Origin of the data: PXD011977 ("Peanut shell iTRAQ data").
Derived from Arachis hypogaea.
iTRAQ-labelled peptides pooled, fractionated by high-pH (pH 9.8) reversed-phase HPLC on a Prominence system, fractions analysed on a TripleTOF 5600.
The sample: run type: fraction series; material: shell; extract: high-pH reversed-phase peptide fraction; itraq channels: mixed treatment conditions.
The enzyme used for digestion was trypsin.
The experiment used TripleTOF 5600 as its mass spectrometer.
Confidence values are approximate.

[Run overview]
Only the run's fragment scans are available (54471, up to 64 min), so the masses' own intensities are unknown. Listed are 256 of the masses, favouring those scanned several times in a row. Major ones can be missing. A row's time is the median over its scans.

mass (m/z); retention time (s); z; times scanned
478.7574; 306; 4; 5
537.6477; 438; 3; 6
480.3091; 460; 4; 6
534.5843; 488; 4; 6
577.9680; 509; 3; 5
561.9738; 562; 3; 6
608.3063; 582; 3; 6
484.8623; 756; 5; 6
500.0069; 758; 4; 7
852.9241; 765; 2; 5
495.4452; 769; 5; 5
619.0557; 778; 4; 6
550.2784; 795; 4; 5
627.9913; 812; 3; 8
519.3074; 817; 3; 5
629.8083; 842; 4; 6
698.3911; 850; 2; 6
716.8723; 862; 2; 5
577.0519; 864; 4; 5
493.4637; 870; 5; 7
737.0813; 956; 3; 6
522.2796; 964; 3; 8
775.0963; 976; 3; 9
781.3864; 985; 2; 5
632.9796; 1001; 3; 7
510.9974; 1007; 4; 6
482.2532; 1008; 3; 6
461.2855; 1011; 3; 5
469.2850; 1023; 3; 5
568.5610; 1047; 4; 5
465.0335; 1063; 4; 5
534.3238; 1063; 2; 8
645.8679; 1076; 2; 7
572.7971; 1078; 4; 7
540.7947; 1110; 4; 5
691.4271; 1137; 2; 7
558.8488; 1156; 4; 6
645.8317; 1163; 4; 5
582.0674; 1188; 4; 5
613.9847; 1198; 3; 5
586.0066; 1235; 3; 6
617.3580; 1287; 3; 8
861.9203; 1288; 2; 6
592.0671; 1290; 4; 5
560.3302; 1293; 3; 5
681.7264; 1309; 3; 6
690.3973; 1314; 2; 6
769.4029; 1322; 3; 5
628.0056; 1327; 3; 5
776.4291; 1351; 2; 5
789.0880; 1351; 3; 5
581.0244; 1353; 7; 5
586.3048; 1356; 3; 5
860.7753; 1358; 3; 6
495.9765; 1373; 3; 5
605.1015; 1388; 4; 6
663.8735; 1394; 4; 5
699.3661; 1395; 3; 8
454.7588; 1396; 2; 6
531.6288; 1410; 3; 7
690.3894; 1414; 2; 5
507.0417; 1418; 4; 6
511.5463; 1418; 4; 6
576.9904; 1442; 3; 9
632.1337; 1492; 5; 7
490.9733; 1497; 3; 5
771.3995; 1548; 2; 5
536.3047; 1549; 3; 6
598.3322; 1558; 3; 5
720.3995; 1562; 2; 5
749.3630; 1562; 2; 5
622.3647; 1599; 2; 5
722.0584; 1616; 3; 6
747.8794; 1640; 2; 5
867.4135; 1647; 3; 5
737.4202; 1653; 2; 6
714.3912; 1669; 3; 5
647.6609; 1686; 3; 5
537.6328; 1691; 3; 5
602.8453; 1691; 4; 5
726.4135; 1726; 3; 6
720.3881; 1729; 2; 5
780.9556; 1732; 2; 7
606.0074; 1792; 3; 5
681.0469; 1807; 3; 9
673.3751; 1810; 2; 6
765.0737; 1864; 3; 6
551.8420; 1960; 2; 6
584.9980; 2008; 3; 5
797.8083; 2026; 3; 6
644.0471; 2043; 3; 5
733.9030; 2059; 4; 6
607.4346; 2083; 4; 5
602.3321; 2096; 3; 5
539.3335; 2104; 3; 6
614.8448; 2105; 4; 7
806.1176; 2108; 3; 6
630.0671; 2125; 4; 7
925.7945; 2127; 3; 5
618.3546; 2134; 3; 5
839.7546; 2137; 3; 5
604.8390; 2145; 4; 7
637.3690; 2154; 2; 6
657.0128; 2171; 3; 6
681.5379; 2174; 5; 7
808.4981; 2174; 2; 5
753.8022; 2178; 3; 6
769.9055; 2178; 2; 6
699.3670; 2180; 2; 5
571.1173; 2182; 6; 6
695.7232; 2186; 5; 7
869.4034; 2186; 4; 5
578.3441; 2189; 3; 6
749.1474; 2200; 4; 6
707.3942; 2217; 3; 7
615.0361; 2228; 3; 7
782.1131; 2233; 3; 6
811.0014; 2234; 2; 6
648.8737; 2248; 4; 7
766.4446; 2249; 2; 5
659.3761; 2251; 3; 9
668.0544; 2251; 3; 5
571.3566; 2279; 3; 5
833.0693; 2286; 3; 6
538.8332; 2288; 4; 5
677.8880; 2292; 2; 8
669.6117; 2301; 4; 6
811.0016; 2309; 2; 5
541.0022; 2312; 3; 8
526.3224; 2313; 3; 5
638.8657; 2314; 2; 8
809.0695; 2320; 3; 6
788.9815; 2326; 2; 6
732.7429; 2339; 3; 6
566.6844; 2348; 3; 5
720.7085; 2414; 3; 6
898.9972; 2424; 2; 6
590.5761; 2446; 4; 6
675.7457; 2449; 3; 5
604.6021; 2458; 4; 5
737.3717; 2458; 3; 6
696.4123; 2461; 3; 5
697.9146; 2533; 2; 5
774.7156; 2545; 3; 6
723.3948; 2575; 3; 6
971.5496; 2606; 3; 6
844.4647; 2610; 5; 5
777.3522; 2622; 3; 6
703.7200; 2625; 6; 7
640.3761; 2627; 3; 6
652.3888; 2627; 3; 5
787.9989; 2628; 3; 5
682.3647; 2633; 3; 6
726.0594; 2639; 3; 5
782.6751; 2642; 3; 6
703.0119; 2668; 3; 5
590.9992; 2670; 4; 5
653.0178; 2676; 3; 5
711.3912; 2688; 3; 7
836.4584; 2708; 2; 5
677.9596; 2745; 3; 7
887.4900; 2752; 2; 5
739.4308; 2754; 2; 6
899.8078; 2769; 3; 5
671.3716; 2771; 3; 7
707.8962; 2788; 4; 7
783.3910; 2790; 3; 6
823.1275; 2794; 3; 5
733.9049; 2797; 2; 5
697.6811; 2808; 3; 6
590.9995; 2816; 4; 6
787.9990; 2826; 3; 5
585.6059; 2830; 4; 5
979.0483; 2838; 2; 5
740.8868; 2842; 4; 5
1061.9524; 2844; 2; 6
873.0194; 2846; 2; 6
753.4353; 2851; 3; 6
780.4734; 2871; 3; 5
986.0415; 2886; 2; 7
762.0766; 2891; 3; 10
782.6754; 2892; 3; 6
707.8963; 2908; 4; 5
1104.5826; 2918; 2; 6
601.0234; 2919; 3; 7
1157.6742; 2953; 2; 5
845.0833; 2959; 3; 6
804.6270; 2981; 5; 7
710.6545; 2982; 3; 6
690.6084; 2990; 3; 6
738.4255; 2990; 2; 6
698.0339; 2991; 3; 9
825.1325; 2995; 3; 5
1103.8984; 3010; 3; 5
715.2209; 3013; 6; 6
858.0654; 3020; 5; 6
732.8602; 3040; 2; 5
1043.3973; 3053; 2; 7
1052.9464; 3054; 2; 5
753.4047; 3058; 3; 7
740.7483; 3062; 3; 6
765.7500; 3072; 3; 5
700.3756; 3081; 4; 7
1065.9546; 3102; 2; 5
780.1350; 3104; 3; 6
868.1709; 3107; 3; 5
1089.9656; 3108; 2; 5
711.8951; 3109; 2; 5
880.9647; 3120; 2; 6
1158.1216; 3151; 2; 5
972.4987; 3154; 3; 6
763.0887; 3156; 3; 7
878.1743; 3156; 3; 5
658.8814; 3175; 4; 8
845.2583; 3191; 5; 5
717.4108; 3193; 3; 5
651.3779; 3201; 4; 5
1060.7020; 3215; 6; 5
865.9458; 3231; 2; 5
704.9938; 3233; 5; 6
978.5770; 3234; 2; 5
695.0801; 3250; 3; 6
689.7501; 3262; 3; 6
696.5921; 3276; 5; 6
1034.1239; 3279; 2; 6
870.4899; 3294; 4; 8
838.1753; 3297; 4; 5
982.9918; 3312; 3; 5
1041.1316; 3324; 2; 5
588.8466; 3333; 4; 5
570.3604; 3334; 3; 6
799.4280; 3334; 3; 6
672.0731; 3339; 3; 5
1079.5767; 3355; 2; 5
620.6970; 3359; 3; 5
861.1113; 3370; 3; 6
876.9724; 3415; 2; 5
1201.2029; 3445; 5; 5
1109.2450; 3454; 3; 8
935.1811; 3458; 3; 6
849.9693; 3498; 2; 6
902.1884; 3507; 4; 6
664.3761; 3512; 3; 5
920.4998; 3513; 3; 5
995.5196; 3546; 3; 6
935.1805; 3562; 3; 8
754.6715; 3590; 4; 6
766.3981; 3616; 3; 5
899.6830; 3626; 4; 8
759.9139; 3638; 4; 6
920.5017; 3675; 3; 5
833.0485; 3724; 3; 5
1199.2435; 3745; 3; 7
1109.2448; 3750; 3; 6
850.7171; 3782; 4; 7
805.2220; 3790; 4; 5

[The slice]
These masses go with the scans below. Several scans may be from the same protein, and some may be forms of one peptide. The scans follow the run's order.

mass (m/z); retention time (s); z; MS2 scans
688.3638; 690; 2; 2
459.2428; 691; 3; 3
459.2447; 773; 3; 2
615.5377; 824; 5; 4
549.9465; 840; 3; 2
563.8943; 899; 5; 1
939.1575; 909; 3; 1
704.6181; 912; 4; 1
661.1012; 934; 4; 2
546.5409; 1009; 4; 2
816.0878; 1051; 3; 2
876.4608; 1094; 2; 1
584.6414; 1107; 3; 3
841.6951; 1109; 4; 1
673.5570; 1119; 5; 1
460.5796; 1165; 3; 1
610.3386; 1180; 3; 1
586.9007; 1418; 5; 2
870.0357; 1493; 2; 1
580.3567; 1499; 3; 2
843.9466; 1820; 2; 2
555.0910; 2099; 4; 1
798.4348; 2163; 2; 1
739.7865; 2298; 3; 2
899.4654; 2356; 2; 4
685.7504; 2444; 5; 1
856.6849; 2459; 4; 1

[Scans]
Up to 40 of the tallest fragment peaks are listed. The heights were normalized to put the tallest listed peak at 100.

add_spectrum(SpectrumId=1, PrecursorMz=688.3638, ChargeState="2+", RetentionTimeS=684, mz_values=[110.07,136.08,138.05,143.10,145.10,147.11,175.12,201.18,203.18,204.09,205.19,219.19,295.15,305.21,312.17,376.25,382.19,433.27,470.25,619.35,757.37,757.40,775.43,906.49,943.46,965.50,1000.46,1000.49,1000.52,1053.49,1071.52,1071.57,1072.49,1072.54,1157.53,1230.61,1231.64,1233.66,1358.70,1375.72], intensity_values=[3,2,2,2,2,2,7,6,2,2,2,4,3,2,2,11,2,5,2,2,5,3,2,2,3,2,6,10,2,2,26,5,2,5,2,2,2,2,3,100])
Assignment: [iTRAQ8plex]-AGWGVMASHR [0.99]
Protein: phosphopyruvate hydratase (Ahy_B06g082926, A0A444YP26)
Fragment ions:
H immonium 110.07
y1 175.12
y2-NH3 295.15
y2 312.17
b1 376.25
y3-NH3 382.19
b2 433.27
y4 470.25
b3 619.35
y7 757.37
b5 775.43
b6 906.49
y8 943.46
y9 1000.49
precursor 1375.72

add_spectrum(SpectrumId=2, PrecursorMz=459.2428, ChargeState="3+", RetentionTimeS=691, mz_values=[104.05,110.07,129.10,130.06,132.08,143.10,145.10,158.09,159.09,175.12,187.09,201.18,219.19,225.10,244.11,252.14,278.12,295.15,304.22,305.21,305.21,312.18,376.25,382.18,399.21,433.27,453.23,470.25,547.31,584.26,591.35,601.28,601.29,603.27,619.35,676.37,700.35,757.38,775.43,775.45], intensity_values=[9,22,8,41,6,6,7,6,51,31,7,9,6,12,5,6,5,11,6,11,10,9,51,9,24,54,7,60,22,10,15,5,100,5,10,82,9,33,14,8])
The same neutral mass as scan 1, in a different charge state and at about the same time. The peaks in common include scan 1's b1, b2, b3, b5, y1, y2, y4 and y7.
Assignment: [iTRAQ8plex]-AGWGVMASHR [0.99]
Protein: phosphopyruvate hydratase (Ahy_B06g082926, A0A444YP26)
Fragment ions:
M immonium 104.05
H immonium 110.07
y1-NH3 158.09
W immonium 159.09
y1 175.12
int SH 225.10
int GW 244.11
y2-NH3 295.15
cleaved tag 305.21
y2 312.18
b1 376.25
y3-NH3 382.18
y3 399.21
b2 433.27
y4-NH3 453.23
y4 470.25
y5-NH3 584.26
a3 591.35
y5 601.29
b3 619.35
b4 676.37
y6 700.35
y7 757.38
b5 775.45

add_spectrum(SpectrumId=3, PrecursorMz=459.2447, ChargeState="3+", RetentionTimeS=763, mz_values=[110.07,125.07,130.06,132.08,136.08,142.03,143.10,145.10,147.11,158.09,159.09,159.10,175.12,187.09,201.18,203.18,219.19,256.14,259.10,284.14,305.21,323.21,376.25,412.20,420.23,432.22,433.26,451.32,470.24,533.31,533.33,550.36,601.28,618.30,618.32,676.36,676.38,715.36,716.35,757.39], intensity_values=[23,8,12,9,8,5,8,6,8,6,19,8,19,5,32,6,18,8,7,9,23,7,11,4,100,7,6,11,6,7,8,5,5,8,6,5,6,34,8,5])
Same neutral mass as scan 1, at another charge. Shared peaks include that scan's b1, y1, y4 and y7.
Assignment: [iTRAQ8plex]-AGWGVMASHR [0.95]
Protein: phosphopyruvate hydratase (Ahy_B06g082926, A0A444YP26)
Fragment ions:
H immonium 110.07
y1-NH3 158.09
y1 175.12
b1 376.25
y4 470.24
y5 601.28
b4 676.36
y7 757.39

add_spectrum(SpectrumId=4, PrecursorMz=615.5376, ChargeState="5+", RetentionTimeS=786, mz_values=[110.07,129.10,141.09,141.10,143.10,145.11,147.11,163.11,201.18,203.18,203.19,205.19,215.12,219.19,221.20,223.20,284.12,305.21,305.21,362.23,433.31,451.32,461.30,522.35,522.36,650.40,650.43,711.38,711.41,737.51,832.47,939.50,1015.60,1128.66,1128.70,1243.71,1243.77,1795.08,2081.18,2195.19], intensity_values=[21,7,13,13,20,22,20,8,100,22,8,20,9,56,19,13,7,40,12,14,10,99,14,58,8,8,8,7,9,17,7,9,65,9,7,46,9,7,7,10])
Assignment: [iTRAQ8plex]-K[iTRAQ8plex]YDLN[Deamidated]FK[iTRAQ8plex]EENNN[Deamidated]GAAK[iTRAQ8plex] [0.55]; [iTRAQ8plex]-K[iTRAQ8plex]YDLN[Deamidated]FK[iTRAQ8plex]EEN[Deamidated]NNGAAK[iTRAQ8plex] [0.10]; [iTRAQ8plex]-K[iTRAQ8plex]YDLN[Deamidated]FK[iTRAQ8plex]EENN[Deamidated]NGAAK[iTRAQ8plex] [0.10]; [iTRAQ8plex]-K[iTRAQ8plex]YDLN[Deamidated]FK[iTRAQ8plex]EENNNGAAK[iTRAQ8plex] with an M+1 precursor [0.10]
Protein: phosphopyruvate hydratase (Ahy_B06g082926, A0A444YP26)
Fragment ions, assuming the first:
cleaved tag 305.21
y1-H2O 433.31
y1 451.32
y2 522.36
y4 650.40
b1 737.51
b3 1015.60
b4 1128.70
b5 1243.71
b9 2081.18
b10 2195.19

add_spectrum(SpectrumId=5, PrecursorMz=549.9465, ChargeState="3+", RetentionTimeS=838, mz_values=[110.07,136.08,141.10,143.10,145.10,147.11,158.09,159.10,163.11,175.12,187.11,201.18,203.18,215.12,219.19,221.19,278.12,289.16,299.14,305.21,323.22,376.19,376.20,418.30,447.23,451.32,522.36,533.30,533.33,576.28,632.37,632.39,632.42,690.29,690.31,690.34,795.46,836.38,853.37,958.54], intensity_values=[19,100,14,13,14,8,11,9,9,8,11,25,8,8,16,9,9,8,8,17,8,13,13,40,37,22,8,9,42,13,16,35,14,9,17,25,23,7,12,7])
Assignment: [iTRAQ8plex]-IN[Deamidated]VYYNEASGGR [0.99]
Protein: Tubulin beta chain (Ahy_B06g079820, A0A444YG88)
Fragment ions:
Y immonium 136.08
y1-NH3 158.09
y1 175.12
y2-NH3 215.12
int YN 278.12
y3 289.16
y4 376.19
b1 418.30
y5 447.23
b2 533.33
y6 576.28
b3 632.39
y7 690.31
b4 795.46
y8 853.37

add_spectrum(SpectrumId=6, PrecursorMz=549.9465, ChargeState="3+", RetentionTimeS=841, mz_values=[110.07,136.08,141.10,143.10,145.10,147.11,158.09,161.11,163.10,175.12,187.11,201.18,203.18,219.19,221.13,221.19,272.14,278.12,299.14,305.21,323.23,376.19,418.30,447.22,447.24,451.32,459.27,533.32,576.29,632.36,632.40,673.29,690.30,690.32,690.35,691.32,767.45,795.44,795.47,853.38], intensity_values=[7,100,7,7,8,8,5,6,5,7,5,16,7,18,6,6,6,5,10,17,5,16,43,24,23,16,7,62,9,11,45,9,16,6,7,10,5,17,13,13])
Same precursor as scan 5 and at about the same time. The peaks in common include scan 5's b2, b3, b4, y1, y4, y5, y7 and y8.
Assignment: [iTRAQ8plex]-IN[Deamidated]VYYNEASGGR [0.99]
Protein: Tubulin beta chain (Ahy_B06g079820, A0A444YG88)
Fragment ions:
Y immonium 136.08
y1-NH3 158.09
y1 175.12
y3-NH3 272.14
int YN 278.12
cleaved tag 305.21
y4 376.19
b1 418.30
y5 447.24
b2 533.32
b3 632.40
y7-NH3 673.29
y7 690.32
b4 795.44
y8 853.38

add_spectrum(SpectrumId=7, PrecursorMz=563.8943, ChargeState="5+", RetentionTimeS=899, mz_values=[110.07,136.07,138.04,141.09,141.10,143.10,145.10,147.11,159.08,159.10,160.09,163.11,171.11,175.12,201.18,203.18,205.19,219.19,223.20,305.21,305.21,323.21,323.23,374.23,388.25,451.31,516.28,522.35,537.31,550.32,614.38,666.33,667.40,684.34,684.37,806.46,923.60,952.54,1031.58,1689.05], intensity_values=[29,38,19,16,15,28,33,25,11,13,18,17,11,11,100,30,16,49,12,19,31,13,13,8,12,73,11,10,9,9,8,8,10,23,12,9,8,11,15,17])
Assignment: [iTRAQ8plex]-TYDLNFK[iTRAQ8plex]EENNDGSQ[Deamidated]K[iTRAQ8plex] [0.10]; [iTRAQ8plex]-TYDLNFK[iTRAQ8plex]EENN[Deamidated]DGSQK[iTRAQ8plex] [0.05]; [iTRAQ8plex]-TYDLN[Deamidated]FK[iTRAQ8plex]EENNDGSQK[iTRAQ8plex] [0.05]; [iTRAQ8plex]-TYDLNFK[iTRAQ8plex]EEN[Deamidated]NDGSQK[iTRAQ8plex] [0.05]
The site of the modification is ambiguous.
Protein: a variant or close relative of phosphopyruvate hydratase (Ahy_B06g082926, A0A444YP26), if the peptide is right
Fragment ions, assuming the first:
Y immonium 136.07
cleaved tag 305.21
y1 451.31
b3-H2O 666.33
y3 667.40
b3 684.34

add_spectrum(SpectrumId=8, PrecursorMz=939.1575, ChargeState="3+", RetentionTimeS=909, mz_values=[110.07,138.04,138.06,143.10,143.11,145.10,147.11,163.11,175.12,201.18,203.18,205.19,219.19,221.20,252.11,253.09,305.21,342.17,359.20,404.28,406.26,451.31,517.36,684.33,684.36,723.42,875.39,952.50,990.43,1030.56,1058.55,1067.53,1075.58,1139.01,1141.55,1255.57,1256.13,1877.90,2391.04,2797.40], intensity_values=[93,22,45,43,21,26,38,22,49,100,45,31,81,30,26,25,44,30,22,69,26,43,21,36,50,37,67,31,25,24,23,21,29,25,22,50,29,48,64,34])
Assignment: [iTRAQ8plex]-TYDLNFK[iTRAQ8plex]EEN[Deamidated]NDGSQK[iTRAQ8plex] [0.85]
Protein: a variant or close relative of phosphopyruvate hydratase (Ahy_B06g082926, A0A444YP26)
Fragment ions:
b1 406.26
y1 451.31
b3 684.36
y4 723.42
y6 952.50
b6 1058.55
y7 1067.53

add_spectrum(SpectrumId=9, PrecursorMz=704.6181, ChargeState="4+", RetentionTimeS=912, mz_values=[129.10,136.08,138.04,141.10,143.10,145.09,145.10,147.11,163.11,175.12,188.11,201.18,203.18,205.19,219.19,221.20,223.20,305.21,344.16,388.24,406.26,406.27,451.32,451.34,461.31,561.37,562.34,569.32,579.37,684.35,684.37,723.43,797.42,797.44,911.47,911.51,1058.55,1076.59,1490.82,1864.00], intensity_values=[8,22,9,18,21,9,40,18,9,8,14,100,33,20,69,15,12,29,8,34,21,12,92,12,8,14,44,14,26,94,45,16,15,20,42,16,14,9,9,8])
Assignment: [iTRAQ8plex]-TYDLNFK[iTRAQ8plex]EEN[Deamidated]NDGSQK[iTRAQ8plex] [0.45]; [iTRAQ8plex]-TYDLNFK[iTRAQ8plex]EENN[Deamidated]DGSQK[iTRAQ8plex] [0.40]; [iTRAQ8plex]-TYDLNFK[iTRAQ8plex]EENNDGSQK[iTRAQ8plex] with an M+1 precursor [0.15]
Protein: a variant or close relative of phosphopyruvate hydratase (Ahy_B06g082926, A0A444YP26)
Fragment ions, assuming the first:
Y immonium 136.08
cleaved tag 305.21
b1 406.26
y1 451.32
y2-H2O 561.37
y2-NH3 562.34
b2 569.32
y2 579.37
b3 684.35
y4 723.43
b4 797.44
b5 911.47
b6 1058.55
b7 1490.82

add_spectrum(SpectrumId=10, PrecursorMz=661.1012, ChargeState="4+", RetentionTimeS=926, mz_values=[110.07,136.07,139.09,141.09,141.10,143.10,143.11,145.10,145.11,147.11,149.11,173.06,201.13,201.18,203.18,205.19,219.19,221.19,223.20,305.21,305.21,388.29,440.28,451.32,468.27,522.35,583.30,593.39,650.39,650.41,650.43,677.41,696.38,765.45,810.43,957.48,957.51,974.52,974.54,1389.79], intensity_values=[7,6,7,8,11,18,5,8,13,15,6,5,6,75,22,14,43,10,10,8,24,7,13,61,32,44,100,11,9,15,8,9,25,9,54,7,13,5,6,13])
Assignment: [iTRAQ8plex]-YDLNFK[iTRAQ8plex]EEN[Deamidated]NN[Deamidated]GAAK[iTRAQ8plex] [0.40]; [iTRAQ8plex]-YDLNFK[iTRAQ8plex]EENN[Deamidated]N[Deamidated]GAAK[iTRAQ8plex] [0.40]; [iTRAQ8plex]-YDLNFK[iTRAQ8plex]EENNN[Deamidated]GAAK[iTRAQ8plex] with an M+1 precursor [0.10]
Protein: phosphopyruvate hydratase (Ahy_B06g082926, A0A444YP26)
Fragment ions, assuming the first:
Y immonium 136.07
int N[Deamidated]G 173.06
cleaved tag 305.21
a1 440.28
y1 451.32
b1 468.27
y2 522.35
b2 583.30
y3 593.39
y4 650.41
b3 696.38
y5 765.45
b4 810.43
b5 957.51
b6 1389.79

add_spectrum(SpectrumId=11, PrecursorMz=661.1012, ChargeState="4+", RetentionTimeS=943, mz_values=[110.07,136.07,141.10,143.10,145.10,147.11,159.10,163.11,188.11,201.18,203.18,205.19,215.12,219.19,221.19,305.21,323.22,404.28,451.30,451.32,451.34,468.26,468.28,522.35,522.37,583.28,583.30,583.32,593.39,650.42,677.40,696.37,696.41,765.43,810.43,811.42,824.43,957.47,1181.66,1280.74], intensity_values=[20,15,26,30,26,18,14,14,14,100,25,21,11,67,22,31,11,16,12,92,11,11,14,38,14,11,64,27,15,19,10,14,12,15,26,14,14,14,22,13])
Assignment: [iTRAQ8plex]-YDLNFK[iTRAQ8plex]EENN[Deamidated]N[Deamidated]GAAK[iTRAQ8plex] [0.50]; [iTRAQ8plex]-YDLNFK[iTRAQ8plex]EEN[Deamidated]NN[Deamidated]GAAK[iTRAQ8plex] [0.25]; [iTRAQ8plex]-YDLNFK[iTRAQ8plex]EENNN[Deamidated]GAAK[iTRAQ8plex] with an M+1 precursor [0.10]; [iTRAQ8plex]-YDLN[Deamidated]FK[iTRAQ8plex]EENNN[Deamidated]GAAK[iTRAQ8plex] [0.05]
Protein: phosphopyruvate hydratase (Ahy_B06g082926, A0A444YP26)
Fragment ions, assuming the first:
Y immonium 136.07
y1 451.32
b1 468.28
y2 522.35
b2 583.30
y3 593.39
y4 650.42
b3 696.37
y5 765.43
b4 810.43
b8^2 824.43

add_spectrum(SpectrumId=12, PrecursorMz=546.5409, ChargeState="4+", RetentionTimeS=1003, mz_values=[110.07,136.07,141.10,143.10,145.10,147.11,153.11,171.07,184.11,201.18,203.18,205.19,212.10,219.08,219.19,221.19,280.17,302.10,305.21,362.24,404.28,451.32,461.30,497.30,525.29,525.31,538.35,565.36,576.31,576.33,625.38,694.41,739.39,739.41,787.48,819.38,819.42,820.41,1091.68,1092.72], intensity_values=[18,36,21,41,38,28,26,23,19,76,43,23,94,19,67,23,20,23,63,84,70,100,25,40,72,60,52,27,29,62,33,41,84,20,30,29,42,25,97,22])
Assignment: [iTRAQ8plex]-VGDEGGFAPNIQENK[iTRAQ8plex] [0.99]
Protein: phosphopyruvate hydratase (Ahy_B06g082926, A0A444YP26)
Fragment ions:
int GDE 302.10
cleaved tag 305.21
b1 404.28
y1 451.32
b2 461.30
y6^2 525.31
y2 565.36
b3 576.33
y3 694.41
b6 819.42

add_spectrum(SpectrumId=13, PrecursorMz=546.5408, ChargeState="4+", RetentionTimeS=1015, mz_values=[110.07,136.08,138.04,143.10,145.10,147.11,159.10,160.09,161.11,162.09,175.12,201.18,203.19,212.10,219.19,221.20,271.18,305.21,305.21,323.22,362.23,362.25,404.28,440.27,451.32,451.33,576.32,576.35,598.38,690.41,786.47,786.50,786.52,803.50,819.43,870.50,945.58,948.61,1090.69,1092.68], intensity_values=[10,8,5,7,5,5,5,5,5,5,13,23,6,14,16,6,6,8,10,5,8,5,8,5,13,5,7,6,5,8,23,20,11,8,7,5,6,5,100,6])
Assignment: [iTRAQ8plex]-VGDEGGFAPNIQENK[iTRAQ8plex] [0.25]; [iTRAQ8plex]-MPSTSSGLHGEAAAMK[iTRAQ8plex] [0.05]
More than one sequence is compatible with the scan.
Protein: phosphopyruvate hydratase (Ahy_B06g082926, A0A444YP26), if the peptide is right
Fragment ions, assuming the first:
cleaved tag 305.21
b1 404.28
y1 451.32
b3 576.32
b6 819.43

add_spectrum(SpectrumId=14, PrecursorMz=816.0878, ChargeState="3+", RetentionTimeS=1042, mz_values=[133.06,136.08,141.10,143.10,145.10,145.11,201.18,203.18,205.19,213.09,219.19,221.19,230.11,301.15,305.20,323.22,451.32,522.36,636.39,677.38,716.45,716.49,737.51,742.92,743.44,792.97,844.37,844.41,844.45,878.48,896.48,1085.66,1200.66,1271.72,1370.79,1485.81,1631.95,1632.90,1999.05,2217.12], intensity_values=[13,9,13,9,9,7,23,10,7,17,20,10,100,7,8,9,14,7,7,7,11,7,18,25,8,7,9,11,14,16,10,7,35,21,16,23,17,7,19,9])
Assignment: [iTRAQ8plex]-K[iTRAQ8plex]YGQDAVNVGDEGGFAPN [0.99]
Protein: phosphopyruvate hydratase (Ahy_B06g082926, A0A444YP26)
Fragment ions:
y1 133.06
Y immonium 136.08
y2-NH3 213.09
y2 230.11
y3 301.15
b7-NH3^2 677.38
b1 737.51
b8^2 742.92
b11^2 878.48
b4 1085.66
b5 1200.66
b6 1271.72
b7 1370.79
b14 1999.05
b16 2217.12

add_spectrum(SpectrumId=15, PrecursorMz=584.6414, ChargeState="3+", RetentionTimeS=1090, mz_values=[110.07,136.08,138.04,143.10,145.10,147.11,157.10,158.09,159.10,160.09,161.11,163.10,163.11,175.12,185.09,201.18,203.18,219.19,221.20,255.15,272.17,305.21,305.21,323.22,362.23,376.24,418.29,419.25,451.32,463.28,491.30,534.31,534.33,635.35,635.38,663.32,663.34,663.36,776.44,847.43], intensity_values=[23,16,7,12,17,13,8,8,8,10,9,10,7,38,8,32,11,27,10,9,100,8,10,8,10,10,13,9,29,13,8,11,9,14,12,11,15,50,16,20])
Assignment: [iTRAQ8plex]-GTAELEPSIYDPR [0.99]
Protein: nitrate reductase (NADH) (Ahy_A08g038321, A0A445BT68)
Fragment ions:
Y immonium 136.08
y1-NH3 158.09
y1 175.12
y2-NH3 255.15
y2 272.17
b1 362.23
b2 463.28
b3 534.31
y5 663.34
b4 663.36
b5 776.44
y7 847.43

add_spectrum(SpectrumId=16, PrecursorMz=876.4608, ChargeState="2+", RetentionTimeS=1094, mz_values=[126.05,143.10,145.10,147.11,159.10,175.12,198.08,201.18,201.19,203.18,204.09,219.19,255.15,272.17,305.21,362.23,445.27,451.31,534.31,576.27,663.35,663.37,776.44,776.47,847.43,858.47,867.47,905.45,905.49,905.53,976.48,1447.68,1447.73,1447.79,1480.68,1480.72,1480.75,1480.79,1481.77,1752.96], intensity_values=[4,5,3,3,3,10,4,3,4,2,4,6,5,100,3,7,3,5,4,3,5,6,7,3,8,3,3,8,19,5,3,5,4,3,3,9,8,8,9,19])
Same neutral mass as scan 15, in a different charge state and at about the same time. The peaks in common include scan 15's b1, b3, b4, b5, y1, y2, y5 and y7.
Assignment: [iTRAQ8plex]-GTAELEPSIYDPR [0.99]
Protein: nitrate reductase (NADH) (Ahy_A08g038321, A0A445BT68)
Fragment ions:
y1 175.12
y2-NH3 255.15
y2 272.17
b1 362.23
b2-H2O 445.27
b3 534.31
y5 663.35
b4 663.37
b5 776.44
y7 847.43
precursor-H2O^2 867.47
b6 905.49
y8 976.48
b11 1480.75

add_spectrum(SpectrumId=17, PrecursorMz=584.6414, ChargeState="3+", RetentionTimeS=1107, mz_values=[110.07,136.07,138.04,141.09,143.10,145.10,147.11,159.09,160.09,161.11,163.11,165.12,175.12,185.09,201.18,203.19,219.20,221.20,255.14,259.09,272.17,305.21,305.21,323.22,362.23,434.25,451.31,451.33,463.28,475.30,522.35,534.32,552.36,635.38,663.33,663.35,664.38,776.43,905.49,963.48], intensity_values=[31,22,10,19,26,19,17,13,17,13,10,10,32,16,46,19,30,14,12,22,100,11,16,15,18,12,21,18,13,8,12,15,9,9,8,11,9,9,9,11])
The same precursor as scan 15 and at about the same time. Shared peaks include that scan's b1, b2, b3, b4, b5, y1 and y2.
Assignment: [iTRAQ8plex]-GTAELEPSIYDPR [0.99]
Protein: nitrate reductase (NADH) (Ahy_A08g038321, A0A445BT68)
Fragment ions:
Y immonium 136.07
y1 175.12
y2-NH3 255.14
y2 272.17
cleaved tag 305.21
b1 362.23
b2 463.28
b3 534.32
b4 663.35
b5 776.43
b6 905.49

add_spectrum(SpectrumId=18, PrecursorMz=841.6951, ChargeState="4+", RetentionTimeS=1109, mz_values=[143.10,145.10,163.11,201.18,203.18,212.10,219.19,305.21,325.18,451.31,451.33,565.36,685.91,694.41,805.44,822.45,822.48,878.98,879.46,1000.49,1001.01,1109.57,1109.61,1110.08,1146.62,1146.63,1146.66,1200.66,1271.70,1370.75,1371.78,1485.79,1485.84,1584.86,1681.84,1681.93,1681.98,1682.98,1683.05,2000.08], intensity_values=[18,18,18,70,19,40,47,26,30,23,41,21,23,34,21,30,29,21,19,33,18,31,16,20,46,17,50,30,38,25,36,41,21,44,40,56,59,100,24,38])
Relative to scan 12, the neutral mass is about 1180.62 Da heavier. Shared peaks include that scan's y1, y2 and y3.
Assignment: [iTRAQ8plex]-K[iTRAQ8plex]YGQDAVN[Deamidated]VGDEGGFAPNIQENK[iTRAQ8plex] [0.95]
Protein: phosphopyruvate hydratase (Ahy_B06g082926, A0A444YP26)
Fragment ions:
int PNI 325.18
y1 451.33
y2 565.36
b7^2 685.91
y3 694.41
y4-NH3 805.44
y4 822.45
b11^2 878.98
b14^2 1000.49
b16^2 1109.57
y7 1146.63
b5 1200.66
b6 1271.70
b8 1485.84
b9 1584.86

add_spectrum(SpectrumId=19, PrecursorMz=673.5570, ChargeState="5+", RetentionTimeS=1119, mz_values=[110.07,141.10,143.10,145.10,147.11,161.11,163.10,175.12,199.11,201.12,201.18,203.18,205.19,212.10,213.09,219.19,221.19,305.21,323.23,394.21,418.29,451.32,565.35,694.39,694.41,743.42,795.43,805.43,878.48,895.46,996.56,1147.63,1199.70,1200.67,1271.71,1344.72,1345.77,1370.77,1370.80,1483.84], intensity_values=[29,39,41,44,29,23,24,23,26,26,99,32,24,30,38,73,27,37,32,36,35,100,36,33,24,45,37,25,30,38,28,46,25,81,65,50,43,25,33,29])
Same neutral mass as scan 18, in a different charge state and at about the same time. A modification may sit on another residue here, which would move the fragments between the two sites. Shared peaks include scan 18's b5, b6, y1, y2 and y3.
Assignment: [iTRAQ8plex]-K[iTRAQ8plex]YGQDAVNVGDEGGFAPN[Deamidated]IQENK[iTRAQ8plex] [0.55]; [iTRAQ8plex]-K[iTRAQ8plex]YGQDAVNVGDEGGFAPNIQ[Deamidated]ENK[iTRAQ8plex] [0.05]
The site of the modification is ambiguous.
Protein: phosphopyruvate hydratase (Ahy_B06g082926, A0A444YP26), if the peptide is right
Fragment ions, assuming the first:
y1 451.32
y2 565.35
y3 694.41
y4-NH3 805.43
b11^2 878.48
y7 1147.63
b5 1200.67
b6 1271.71
b7 1370.80

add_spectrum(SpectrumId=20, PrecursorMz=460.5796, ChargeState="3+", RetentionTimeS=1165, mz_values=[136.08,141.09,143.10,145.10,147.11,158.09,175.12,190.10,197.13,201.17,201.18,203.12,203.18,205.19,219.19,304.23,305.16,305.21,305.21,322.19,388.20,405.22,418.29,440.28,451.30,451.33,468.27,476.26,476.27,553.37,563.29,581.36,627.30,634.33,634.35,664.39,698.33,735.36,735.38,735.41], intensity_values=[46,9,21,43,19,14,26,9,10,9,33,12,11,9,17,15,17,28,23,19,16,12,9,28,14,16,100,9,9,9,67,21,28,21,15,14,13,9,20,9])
Assignment: [iTRAQ8plex]-YLTASAM[Oxidation]FR [0.99]
Protein: Tubulin beta chain (Ahy_B06g079820, A0A444YG88)
Fragment ions:
Y immonium 136.08
y1-NH3 158.09
y1 175.12
y2-NH3 305.16
cleaved tag 305.21
y2 322.19
a1 440.28
b1 468.27
y4-CH4SO 476.26
a2 553.37
y5-CH4SO 563.29
b2 581.36
y5 627.30
y6-CH4SO 634.33
b3-H2O 664.39
y6 698.33
y7-CH4SO 735.38

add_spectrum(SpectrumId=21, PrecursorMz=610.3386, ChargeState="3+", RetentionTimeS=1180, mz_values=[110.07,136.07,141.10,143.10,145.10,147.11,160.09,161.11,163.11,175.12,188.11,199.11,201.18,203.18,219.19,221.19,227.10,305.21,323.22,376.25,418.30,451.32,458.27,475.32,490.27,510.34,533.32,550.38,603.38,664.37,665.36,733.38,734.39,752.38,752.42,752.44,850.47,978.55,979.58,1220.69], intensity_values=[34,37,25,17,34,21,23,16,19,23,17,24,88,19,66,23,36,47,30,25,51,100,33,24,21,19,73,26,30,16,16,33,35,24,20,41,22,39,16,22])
Assignment: [iTRAQ8plex]-LDMSVPESDVK[iTRAQ8plex] with an M+1 precursor [0.99]
Protein: RCC1-like domain-containing protein (Ahy_A08g040969, A0A445C178)
Fragment ions:
b1 418.30
y1 451.32
b2 533.32
y2 550.38
b3 664.37
b4-H2O 733.38
y4 752.44
b5 850.47
y6 978.55

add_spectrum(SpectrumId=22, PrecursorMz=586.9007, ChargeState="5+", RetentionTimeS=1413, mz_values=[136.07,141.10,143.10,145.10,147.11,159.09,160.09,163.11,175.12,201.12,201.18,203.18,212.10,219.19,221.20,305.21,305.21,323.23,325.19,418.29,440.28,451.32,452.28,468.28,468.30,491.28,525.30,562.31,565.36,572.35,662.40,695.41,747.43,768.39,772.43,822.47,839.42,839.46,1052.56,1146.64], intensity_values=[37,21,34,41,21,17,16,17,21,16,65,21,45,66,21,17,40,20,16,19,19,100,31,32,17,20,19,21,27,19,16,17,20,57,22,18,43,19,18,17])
Against scan 18, the neutral mass is about 433.28 Da lighter. Shared peaks include scan 18's y1, y2, y4 and y7.
Assignment: [iTRAQ8plex]-YGQDAVNVGDEGGFAPNIQENK[iTRAQ8plex] [0.90]
Protein: phosphopyruvate hydratase (Ahy_B06g082926, A0A444YP26)
Fragment ions:
Y immonium 136.07
cleaved tag 305.21
a1 440.28
y1 451.32
b1 468.28
b2 525.30
y2 565.36
b4 768.39
y4 822.47
b5 839.42
y7 1146.64

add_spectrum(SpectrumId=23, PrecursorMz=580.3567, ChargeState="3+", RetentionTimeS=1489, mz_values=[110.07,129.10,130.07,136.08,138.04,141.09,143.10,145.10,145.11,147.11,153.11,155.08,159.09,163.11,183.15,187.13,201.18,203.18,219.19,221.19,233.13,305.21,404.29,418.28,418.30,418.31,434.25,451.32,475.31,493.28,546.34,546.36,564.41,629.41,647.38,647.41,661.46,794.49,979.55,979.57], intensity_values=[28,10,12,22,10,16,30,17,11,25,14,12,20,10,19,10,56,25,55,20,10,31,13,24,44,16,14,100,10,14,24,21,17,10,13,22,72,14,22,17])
Assignment: [iTRAQ8plex]-IQTFQGVPIK[iTRAQ8plex] [0.99]
Protein: RCC1-like domain-containing protein (Ahy_A08g040969, A0A445C178)
Fragment ions:
b1 418.30
y1 451.32
b2 546.36
y2 564.41
b3-H2O 629.41
b3 647.41
y3 661.46
b6 979.55

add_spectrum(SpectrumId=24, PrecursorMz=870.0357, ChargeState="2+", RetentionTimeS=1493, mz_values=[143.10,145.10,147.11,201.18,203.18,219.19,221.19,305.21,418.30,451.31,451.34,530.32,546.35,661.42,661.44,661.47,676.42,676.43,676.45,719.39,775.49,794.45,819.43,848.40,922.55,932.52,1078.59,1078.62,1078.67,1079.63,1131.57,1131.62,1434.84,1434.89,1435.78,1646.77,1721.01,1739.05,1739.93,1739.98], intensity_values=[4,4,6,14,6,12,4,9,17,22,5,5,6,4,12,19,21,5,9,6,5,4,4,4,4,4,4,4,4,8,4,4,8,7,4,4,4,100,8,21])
Same neutral mass as scan 23, at another charge and at about the same time. Recurring here: that scan's b1, b2 and y3.
Assignment: [iTRAQ8plex]-IQTFQGVPIK[iTRAQ8plex] [0.90]
Protein: RCC1-like domain-containing protein (Ahy_A08g040969, A0A445C178)
Fragment ions:
b1 418.30
b2 546.35
y3 661.47
b7 1078.62

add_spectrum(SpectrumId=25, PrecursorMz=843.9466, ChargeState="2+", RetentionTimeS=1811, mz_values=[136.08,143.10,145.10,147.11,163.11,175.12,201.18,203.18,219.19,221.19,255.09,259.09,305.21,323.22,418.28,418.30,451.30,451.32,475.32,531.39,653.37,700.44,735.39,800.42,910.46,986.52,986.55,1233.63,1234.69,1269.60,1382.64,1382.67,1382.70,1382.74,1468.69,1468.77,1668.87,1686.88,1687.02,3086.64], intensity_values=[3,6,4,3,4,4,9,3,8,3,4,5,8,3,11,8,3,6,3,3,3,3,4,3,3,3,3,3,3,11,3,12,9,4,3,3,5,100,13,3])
Assignment: [iTRAQ8plex]-IGNSTSIQEMFR [0.45]
Protein: Tubulin beta chain (Ahy_B06g079820, A0A444YG88), if the peptide is right
Fragment ions:
y1 175.12
cleaved tag 305.21
b1 418.30
b2 475.32
y11 1269.60
precursor 1686.88

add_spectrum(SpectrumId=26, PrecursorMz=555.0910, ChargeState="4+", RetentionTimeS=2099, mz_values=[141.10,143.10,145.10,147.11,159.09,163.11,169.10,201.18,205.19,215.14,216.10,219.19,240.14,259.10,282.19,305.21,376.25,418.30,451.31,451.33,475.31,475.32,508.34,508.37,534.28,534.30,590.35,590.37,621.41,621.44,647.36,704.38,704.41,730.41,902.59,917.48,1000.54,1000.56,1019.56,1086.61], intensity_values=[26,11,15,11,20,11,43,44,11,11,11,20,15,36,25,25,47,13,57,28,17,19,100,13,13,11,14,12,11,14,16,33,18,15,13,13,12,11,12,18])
Assignment: [iTRAQ8plex]-AVN[Deamidated]NVNTIIAPALIGK[iTRAQ8plex] [0.85]
Protein: phosphopyruvate hydratase (Ahy_B06g082926, A0A444YP26)
Fragment ions:
cleaved tag 305.21
b1 376.25
b2 475.32
y2 508.34
b3 590.35
y3 621.41
b4 704.38
y6 902.59
b7-H2O 1000.54

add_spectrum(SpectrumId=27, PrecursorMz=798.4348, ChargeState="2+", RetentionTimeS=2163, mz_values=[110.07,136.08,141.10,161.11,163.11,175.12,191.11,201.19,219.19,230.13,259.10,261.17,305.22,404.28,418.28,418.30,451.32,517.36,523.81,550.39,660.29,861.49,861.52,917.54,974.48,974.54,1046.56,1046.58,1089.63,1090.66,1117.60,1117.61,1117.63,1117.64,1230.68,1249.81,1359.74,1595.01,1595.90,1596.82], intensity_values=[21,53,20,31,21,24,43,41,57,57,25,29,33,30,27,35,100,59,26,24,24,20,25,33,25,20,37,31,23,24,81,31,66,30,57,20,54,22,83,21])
Assignment: [iTRAQ8plex]-RVDEIEALEAF [0.90]
Protein: DNA topoisomerase (Ahy_B10g105013, A0A444X702)
Fragment ions:
b5 917.54
b6 1046.58
b7 1117.61
b8 1230.68
b9 1359.74

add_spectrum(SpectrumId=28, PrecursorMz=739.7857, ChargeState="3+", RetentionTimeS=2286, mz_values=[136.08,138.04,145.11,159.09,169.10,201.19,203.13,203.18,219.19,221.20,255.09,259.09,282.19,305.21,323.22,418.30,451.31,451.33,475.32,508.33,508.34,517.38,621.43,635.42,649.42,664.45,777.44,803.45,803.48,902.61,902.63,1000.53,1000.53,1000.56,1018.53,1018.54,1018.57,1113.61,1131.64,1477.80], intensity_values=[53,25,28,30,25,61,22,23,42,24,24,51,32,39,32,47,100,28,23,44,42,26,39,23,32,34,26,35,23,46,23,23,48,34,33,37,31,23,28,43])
The same neutral mass as scan 26, in a different charge state, but 3 min later. A modification may sit on another residue here, which would move the fragments between the two sites. The peaks in common include scan 26's b2, y2, y3 and y6.
Assignment: [iTRAQ8plex]-AVNN[Deamidated]VNTIIAPALIGK[iTRAQ8plex] [0.50]; [iTRAQ8plex]-AVN[Deamidated]NVNTIIAPALIGK[iTRAQ8plex] [0.45]
The site of the modification is ambiguous.
Protein: phosphopyruvate hydratase (Ahy_B06g082926, A0A444YP26)
Fragment ions, assuming the first:
y1 451.31
b2 475.32
y2 508.34
y3 621.43
b5 803.45
y6 902.61
b7-H2O 1000.53
b7 1018.54
b8-H2O 1113.61
b8 1131.64

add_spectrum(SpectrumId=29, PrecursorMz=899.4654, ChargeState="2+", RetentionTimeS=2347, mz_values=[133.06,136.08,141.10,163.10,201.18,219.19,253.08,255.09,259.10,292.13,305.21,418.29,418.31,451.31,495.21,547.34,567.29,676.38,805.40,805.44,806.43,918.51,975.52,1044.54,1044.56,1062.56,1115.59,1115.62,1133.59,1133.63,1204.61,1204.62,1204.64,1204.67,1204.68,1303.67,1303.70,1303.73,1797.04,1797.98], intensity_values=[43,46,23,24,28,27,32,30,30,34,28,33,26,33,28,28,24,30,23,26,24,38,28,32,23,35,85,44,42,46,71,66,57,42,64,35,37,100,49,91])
Assignment: [iTRAQ8plex]-IEEELGSAAVYAGAN [0.99]
Protein: phosphopyruvate hydratase (Ahy_B06g082926, A0A444YP26)
Fragment ions:
y1 133.06
Y immonium 136.08
int YAG 292.13
b1 418.29
y5 495.21
b2 547.34
b3 676.38
y9-H2O 805.40
b5 918.51
b6 975.52
b7-H2O 1044.56
b7 1062.56
b8-H2O 1115.59
b8 1133.59
b9 1204.64
b10 1303.70

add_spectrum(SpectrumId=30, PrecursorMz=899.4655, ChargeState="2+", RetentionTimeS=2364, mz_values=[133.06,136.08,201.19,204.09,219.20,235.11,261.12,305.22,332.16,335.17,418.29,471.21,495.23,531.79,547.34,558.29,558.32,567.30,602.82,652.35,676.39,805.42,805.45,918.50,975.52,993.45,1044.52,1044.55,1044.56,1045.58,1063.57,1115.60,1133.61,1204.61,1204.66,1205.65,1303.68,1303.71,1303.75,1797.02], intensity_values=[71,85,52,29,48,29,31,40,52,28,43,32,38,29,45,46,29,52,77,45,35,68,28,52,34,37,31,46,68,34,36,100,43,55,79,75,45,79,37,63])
The same precursor as scan 29 and at about the same time. Shared peaks include that scan's b2, b3, b5, b6, b8, b10, y1 and y5.
Assignment: [iTRAQ8plex]-IEEELGSAAVYAGAN [0.99]
Protein: phosphopyruvate hydratase (Ahy_B06g082926, A0A444YP26)
Fragment ions:
y1 133.06
Y immonium 136.08
int YA 235.11
y3 261.12
cleaved tag 305.22
y4 332.16
b1 418.29
y5 495.23
b2 547.34
b3 676.39
b4 805.42
b5 918.50
b6 975.52
b7-H2O 1044.55
b8-H2O 1115.60
b8 1133.61
b10 1303.71

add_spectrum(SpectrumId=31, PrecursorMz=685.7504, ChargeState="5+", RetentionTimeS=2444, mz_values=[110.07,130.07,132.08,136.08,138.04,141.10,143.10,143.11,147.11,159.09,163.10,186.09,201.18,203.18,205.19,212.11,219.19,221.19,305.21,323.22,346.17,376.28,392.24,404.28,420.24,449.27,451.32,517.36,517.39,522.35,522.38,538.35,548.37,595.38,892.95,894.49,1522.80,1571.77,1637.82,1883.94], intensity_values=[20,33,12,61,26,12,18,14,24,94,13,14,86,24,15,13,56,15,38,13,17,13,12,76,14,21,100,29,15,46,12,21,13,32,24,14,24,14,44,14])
Assignment: [iTRAQ8plex]-SGPYGQIFRPDN[Deamidated]FVFGQSGAGNNWAK[iTRAQ8plex] with an M+1 precursor [0.30]; [iTRAQ8plex]-SGPYGQIFRPDN[Deamidated]FVFGQSGAGN[Deamidated]NWAK[iTRAQ8plex] [0.25]; [iTRAQ8plex]-SGPYGQIFRPDN[Deamidated]FVFGQSGAGNN[Deamidated]WAK[iTRAQ8plex] [0.20]; [iTRAQ8plex]-SGPYGQIFRPDN[Deamidated]FVFGQ[Deamidated]SGAGNNWAK[iTRAQ8plex] [0.10]
Protein: a variant or close relative of Tubulin beta chain (Ahy_B06g079820, A0A444YG88)
Fragment ions, assuming the first:
Y immonium 136.08
W immonium 159.09
cleaved tag 305.21
b1 392.24
b2 449.27
y1 451.32
y2 522.35
b13^2 892.95
b11 1522.80
b12 1637.82
b14 1883.94

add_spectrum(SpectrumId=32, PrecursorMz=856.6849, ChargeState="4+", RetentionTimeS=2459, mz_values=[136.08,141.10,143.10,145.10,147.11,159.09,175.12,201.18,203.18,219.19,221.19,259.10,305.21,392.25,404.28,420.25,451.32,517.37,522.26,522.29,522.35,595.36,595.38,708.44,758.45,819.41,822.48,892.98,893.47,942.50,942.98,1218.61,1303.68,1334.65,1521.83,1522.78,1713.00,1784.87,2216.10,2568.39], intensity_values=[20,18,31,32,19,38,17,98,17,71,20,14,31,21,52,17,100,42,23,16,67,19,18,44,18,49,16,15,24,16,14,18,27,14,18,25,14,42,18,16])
Assignment: [iTRAQ8plex]-SGPYGQIFRPDN[Deamidated]FVFGQSGAGNNWAK[iTRAQ8plex] [0.75]; [iTRAQ8plex]-SGPYGQ[Deamidated]IFRPDNFVFGQSGAGNNWAK[iTRAQ8plex] [0.10]
The site of the modification is ambiguous.
Protein: a variant or close relative of Tubulin beta chain (Ahy_B06g079820, A0A444YG88)
Fragment ions, assuming the first:
Y immonium 136.08
W immonium 159.09
b1 392.25
y1 451.32
y2 522.35
y3 708.44
b12^2 819.41
y4 822.48
b14^2 942.50
y15-NH3^2 942.98
b11 1522.78
b13 1784.87
b17 2216.10

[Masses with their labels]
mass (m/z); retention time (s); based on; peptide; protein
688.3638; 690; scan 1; [iTRAQ8plex]-AGWGVMASHR; phosphopyruvate hydratase (A0A444YP26)
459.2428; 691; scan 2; [iTRAQ8plex]-AGWGVMASHR; phosphopyruvate hydratase (A0A444YP26)
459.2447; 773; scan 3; [iTRAQ8plex]-AGWGVMASHR; phosphopyruvate hydratase (A0A444YP26)
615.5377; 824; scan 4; [iTRAQ8plex]-K[iTRAQ8plex]YDLN[Deamidated]FK[iTRAQ8plex]EENNN[Deamidated]GAAK[iTRAQ8plex] (modification uncertain); phosphopyruvate hydratase (A0A444YP26)
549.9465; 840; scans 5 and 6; [iTRAQ8plex]-IN[Deamidated]VYYNEASGGR; Tubulin beta chain (A0A444YG88)
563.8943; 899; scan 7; [iTRAQ8plex]-TYDLNFK[iTRAQ8plex]EENNDGSQ[Deamidated]K[iTRAQ8plex] (only a guess); a variant or close relative of phosphopyruvate hydratase (A0A444YP26), if the peptide is right
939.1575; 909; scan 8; [iTRAQ8plex]-TYDLNFK[iTRAQ8plex]EEN[Deamidated]NDGSQK[iTRAQ8plex]; a variant or close relative of phosphopyruvate hydratase (A0A444YP26)
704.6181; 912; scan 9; [iTRAQ8plex]-TYDLNFK[iTRAQ8plex]EEN[Deamidated]NDGSQK[iTRAQ8plex] (modification uncertain); a variant or close relative of phosphopyruvate hydratase (A0A444YP26)
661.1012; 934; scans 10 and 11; [iTRAQ8plex]-YDLNFK[iTRAQ8plex]EENN[Deamidated]N[Deamidated]GAAK[iTRAQ8plex] (modification uncertain); phosphopyruvate hydratase (A0A444YP26)
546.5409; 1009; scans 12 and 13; [iTRAQ8plex]-VGDEGGFAPNIQENK[iTRAQ8plex]; phosphopyruvate hydratase (A0A444YP26)
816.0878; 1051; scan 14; [iTRAQ8plex]-K[iTRAQ8plex]YGQDAVNVGDEGGFAPN; phosphopyruvate hydratase (A0A444YP26)
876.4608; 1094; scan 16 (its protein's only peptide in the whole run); [iTRAQ8plex]-GTAELEPSIYDPR; nitrate reductase (NADH) (A0A445BT68) (rests on one peptide)
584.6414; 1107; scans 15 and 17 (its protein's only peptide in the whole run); [iTRAQ8plex]-GTAELEPSIYDPR; nitrate reductase (NADH) (A0A445BT68) (rests on one peptide)
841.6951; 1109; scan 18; [iTRAQ8plex]-K[iTRAQ8plex]YGQDAVN[Deamidated]VGDEGGFAPNIQENK[iTRAQ8plex]; phosphopyruvate hydratase (A0A444YP26)
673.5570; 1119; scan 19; [iTRAQ8plex]-K[iTRAQ8plex]YGQDAVNVGDEGGFAPN[Deamidated]IQENK[iTRAQ8plex] (uncertain); phosphopyruvate hydratase (A0A444YP26), if the peptide is right
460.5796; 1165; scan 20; [iTRAQ8plex]-YLTASAM[Oxidation]FR; Tubulin beta chain (A0A444YG88)
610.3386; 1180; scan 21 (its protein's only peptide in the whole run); [iTRAQ8plex]-LDMSVPESDVK[iTRAQ8plex] with an M+1 precursor; RCC1-like domain-containing protein (A0A445C178) (rests on one peptide)
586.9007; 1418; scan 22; [iTRAQ8plex]-YGQDAVNVGDEGGFAPNIQENK[iTRAQ8plex]; phosphopyruvate hydratase (A0A444YP26)
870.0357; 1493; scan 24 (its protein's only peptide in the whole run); [iTRAQ8plex]-IQTFQGVPIK[iTRAQ8plex]; RCC1-like domain-containing protein (A0A445C178) (rests on one peptide)
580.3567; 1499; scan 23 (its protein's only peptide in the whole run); [iTRAQ8plex]-IQTFQGVPIK[iTRAQ8plex]; RCC1-like domain-containing protein (A0A445C178) (rests on one peptide)
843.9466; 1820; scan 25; [iTRAQ8plex]-IGNSTSIQEMFR (only a guess); Tubulin beta chain (A0A444YG88), if the peptide is right
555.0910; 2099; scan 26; [iTRAQ8plex]-AVN[Deamidated]NVNTIIAPALIGK[iTRAQ8plex]; phosphopyruvate hydratase (A0A444YP26)
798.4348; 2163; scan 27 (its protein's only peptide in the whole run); [iTRAQ8plex]-RVDEIEALEAF; DNA topoisomerase (A0A444X702) (rests on one peptide)
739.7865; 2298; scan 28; [iTRAQ8plex]-AVNN[Deamidated]VNTIIAPALIGK[iTRAQ8plex] (site uncertain); phosphopyruvate hydratase (A0A444YP26)
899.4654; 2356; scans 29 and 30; [iTRAQ8plex]-IEEELGSAAVYAGAN; phosphopyruvate hydratase (A0A444YP26)
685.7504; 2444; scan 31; [iTRAQ8plex]-SGPYGQIFRPDN[Deamidated]FVFGQSGAGNNWAK[iTRAQ8plex] with an M+1 precursor (modification uncertain); a variant or close relative of Tubulin beta chain (A0A444YG88)
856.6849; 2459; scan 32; [iTRAQ8plex]-SGPYGQIFRPDN[Deamidated]FVFGQSGAGNNWAK[iTRAQ8plex] (site uncertain); a variant or close relative of Tubulin beta chain (A0A444YG88)

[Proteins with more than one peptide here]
- Scans 1, 2, 3, 4, 8, 9, 10, 11, 12, 14, 18, 22, 26, 28, 29 and 30: 10 peptides of phosphopyruvate hydratase (Ahy_B06g082926, A0A444YP26) or of its close relatives. Scans 7, 13 and 19 may belong here too.
- Scans 5, 6, 20, 31 and 32: 3 peptides of Tubulin beta chain (Ahy_B06g079820, A0A444YG88) or of its close relatives. Scan 25 may belong here too.
- Scans 21, 23 and 24: 2 peptides of RCC1-like domain-containing protein (Ahy_A08g040969, A0A445C178). These scans cover residues 167-176 and 431-441 of its 445 residues.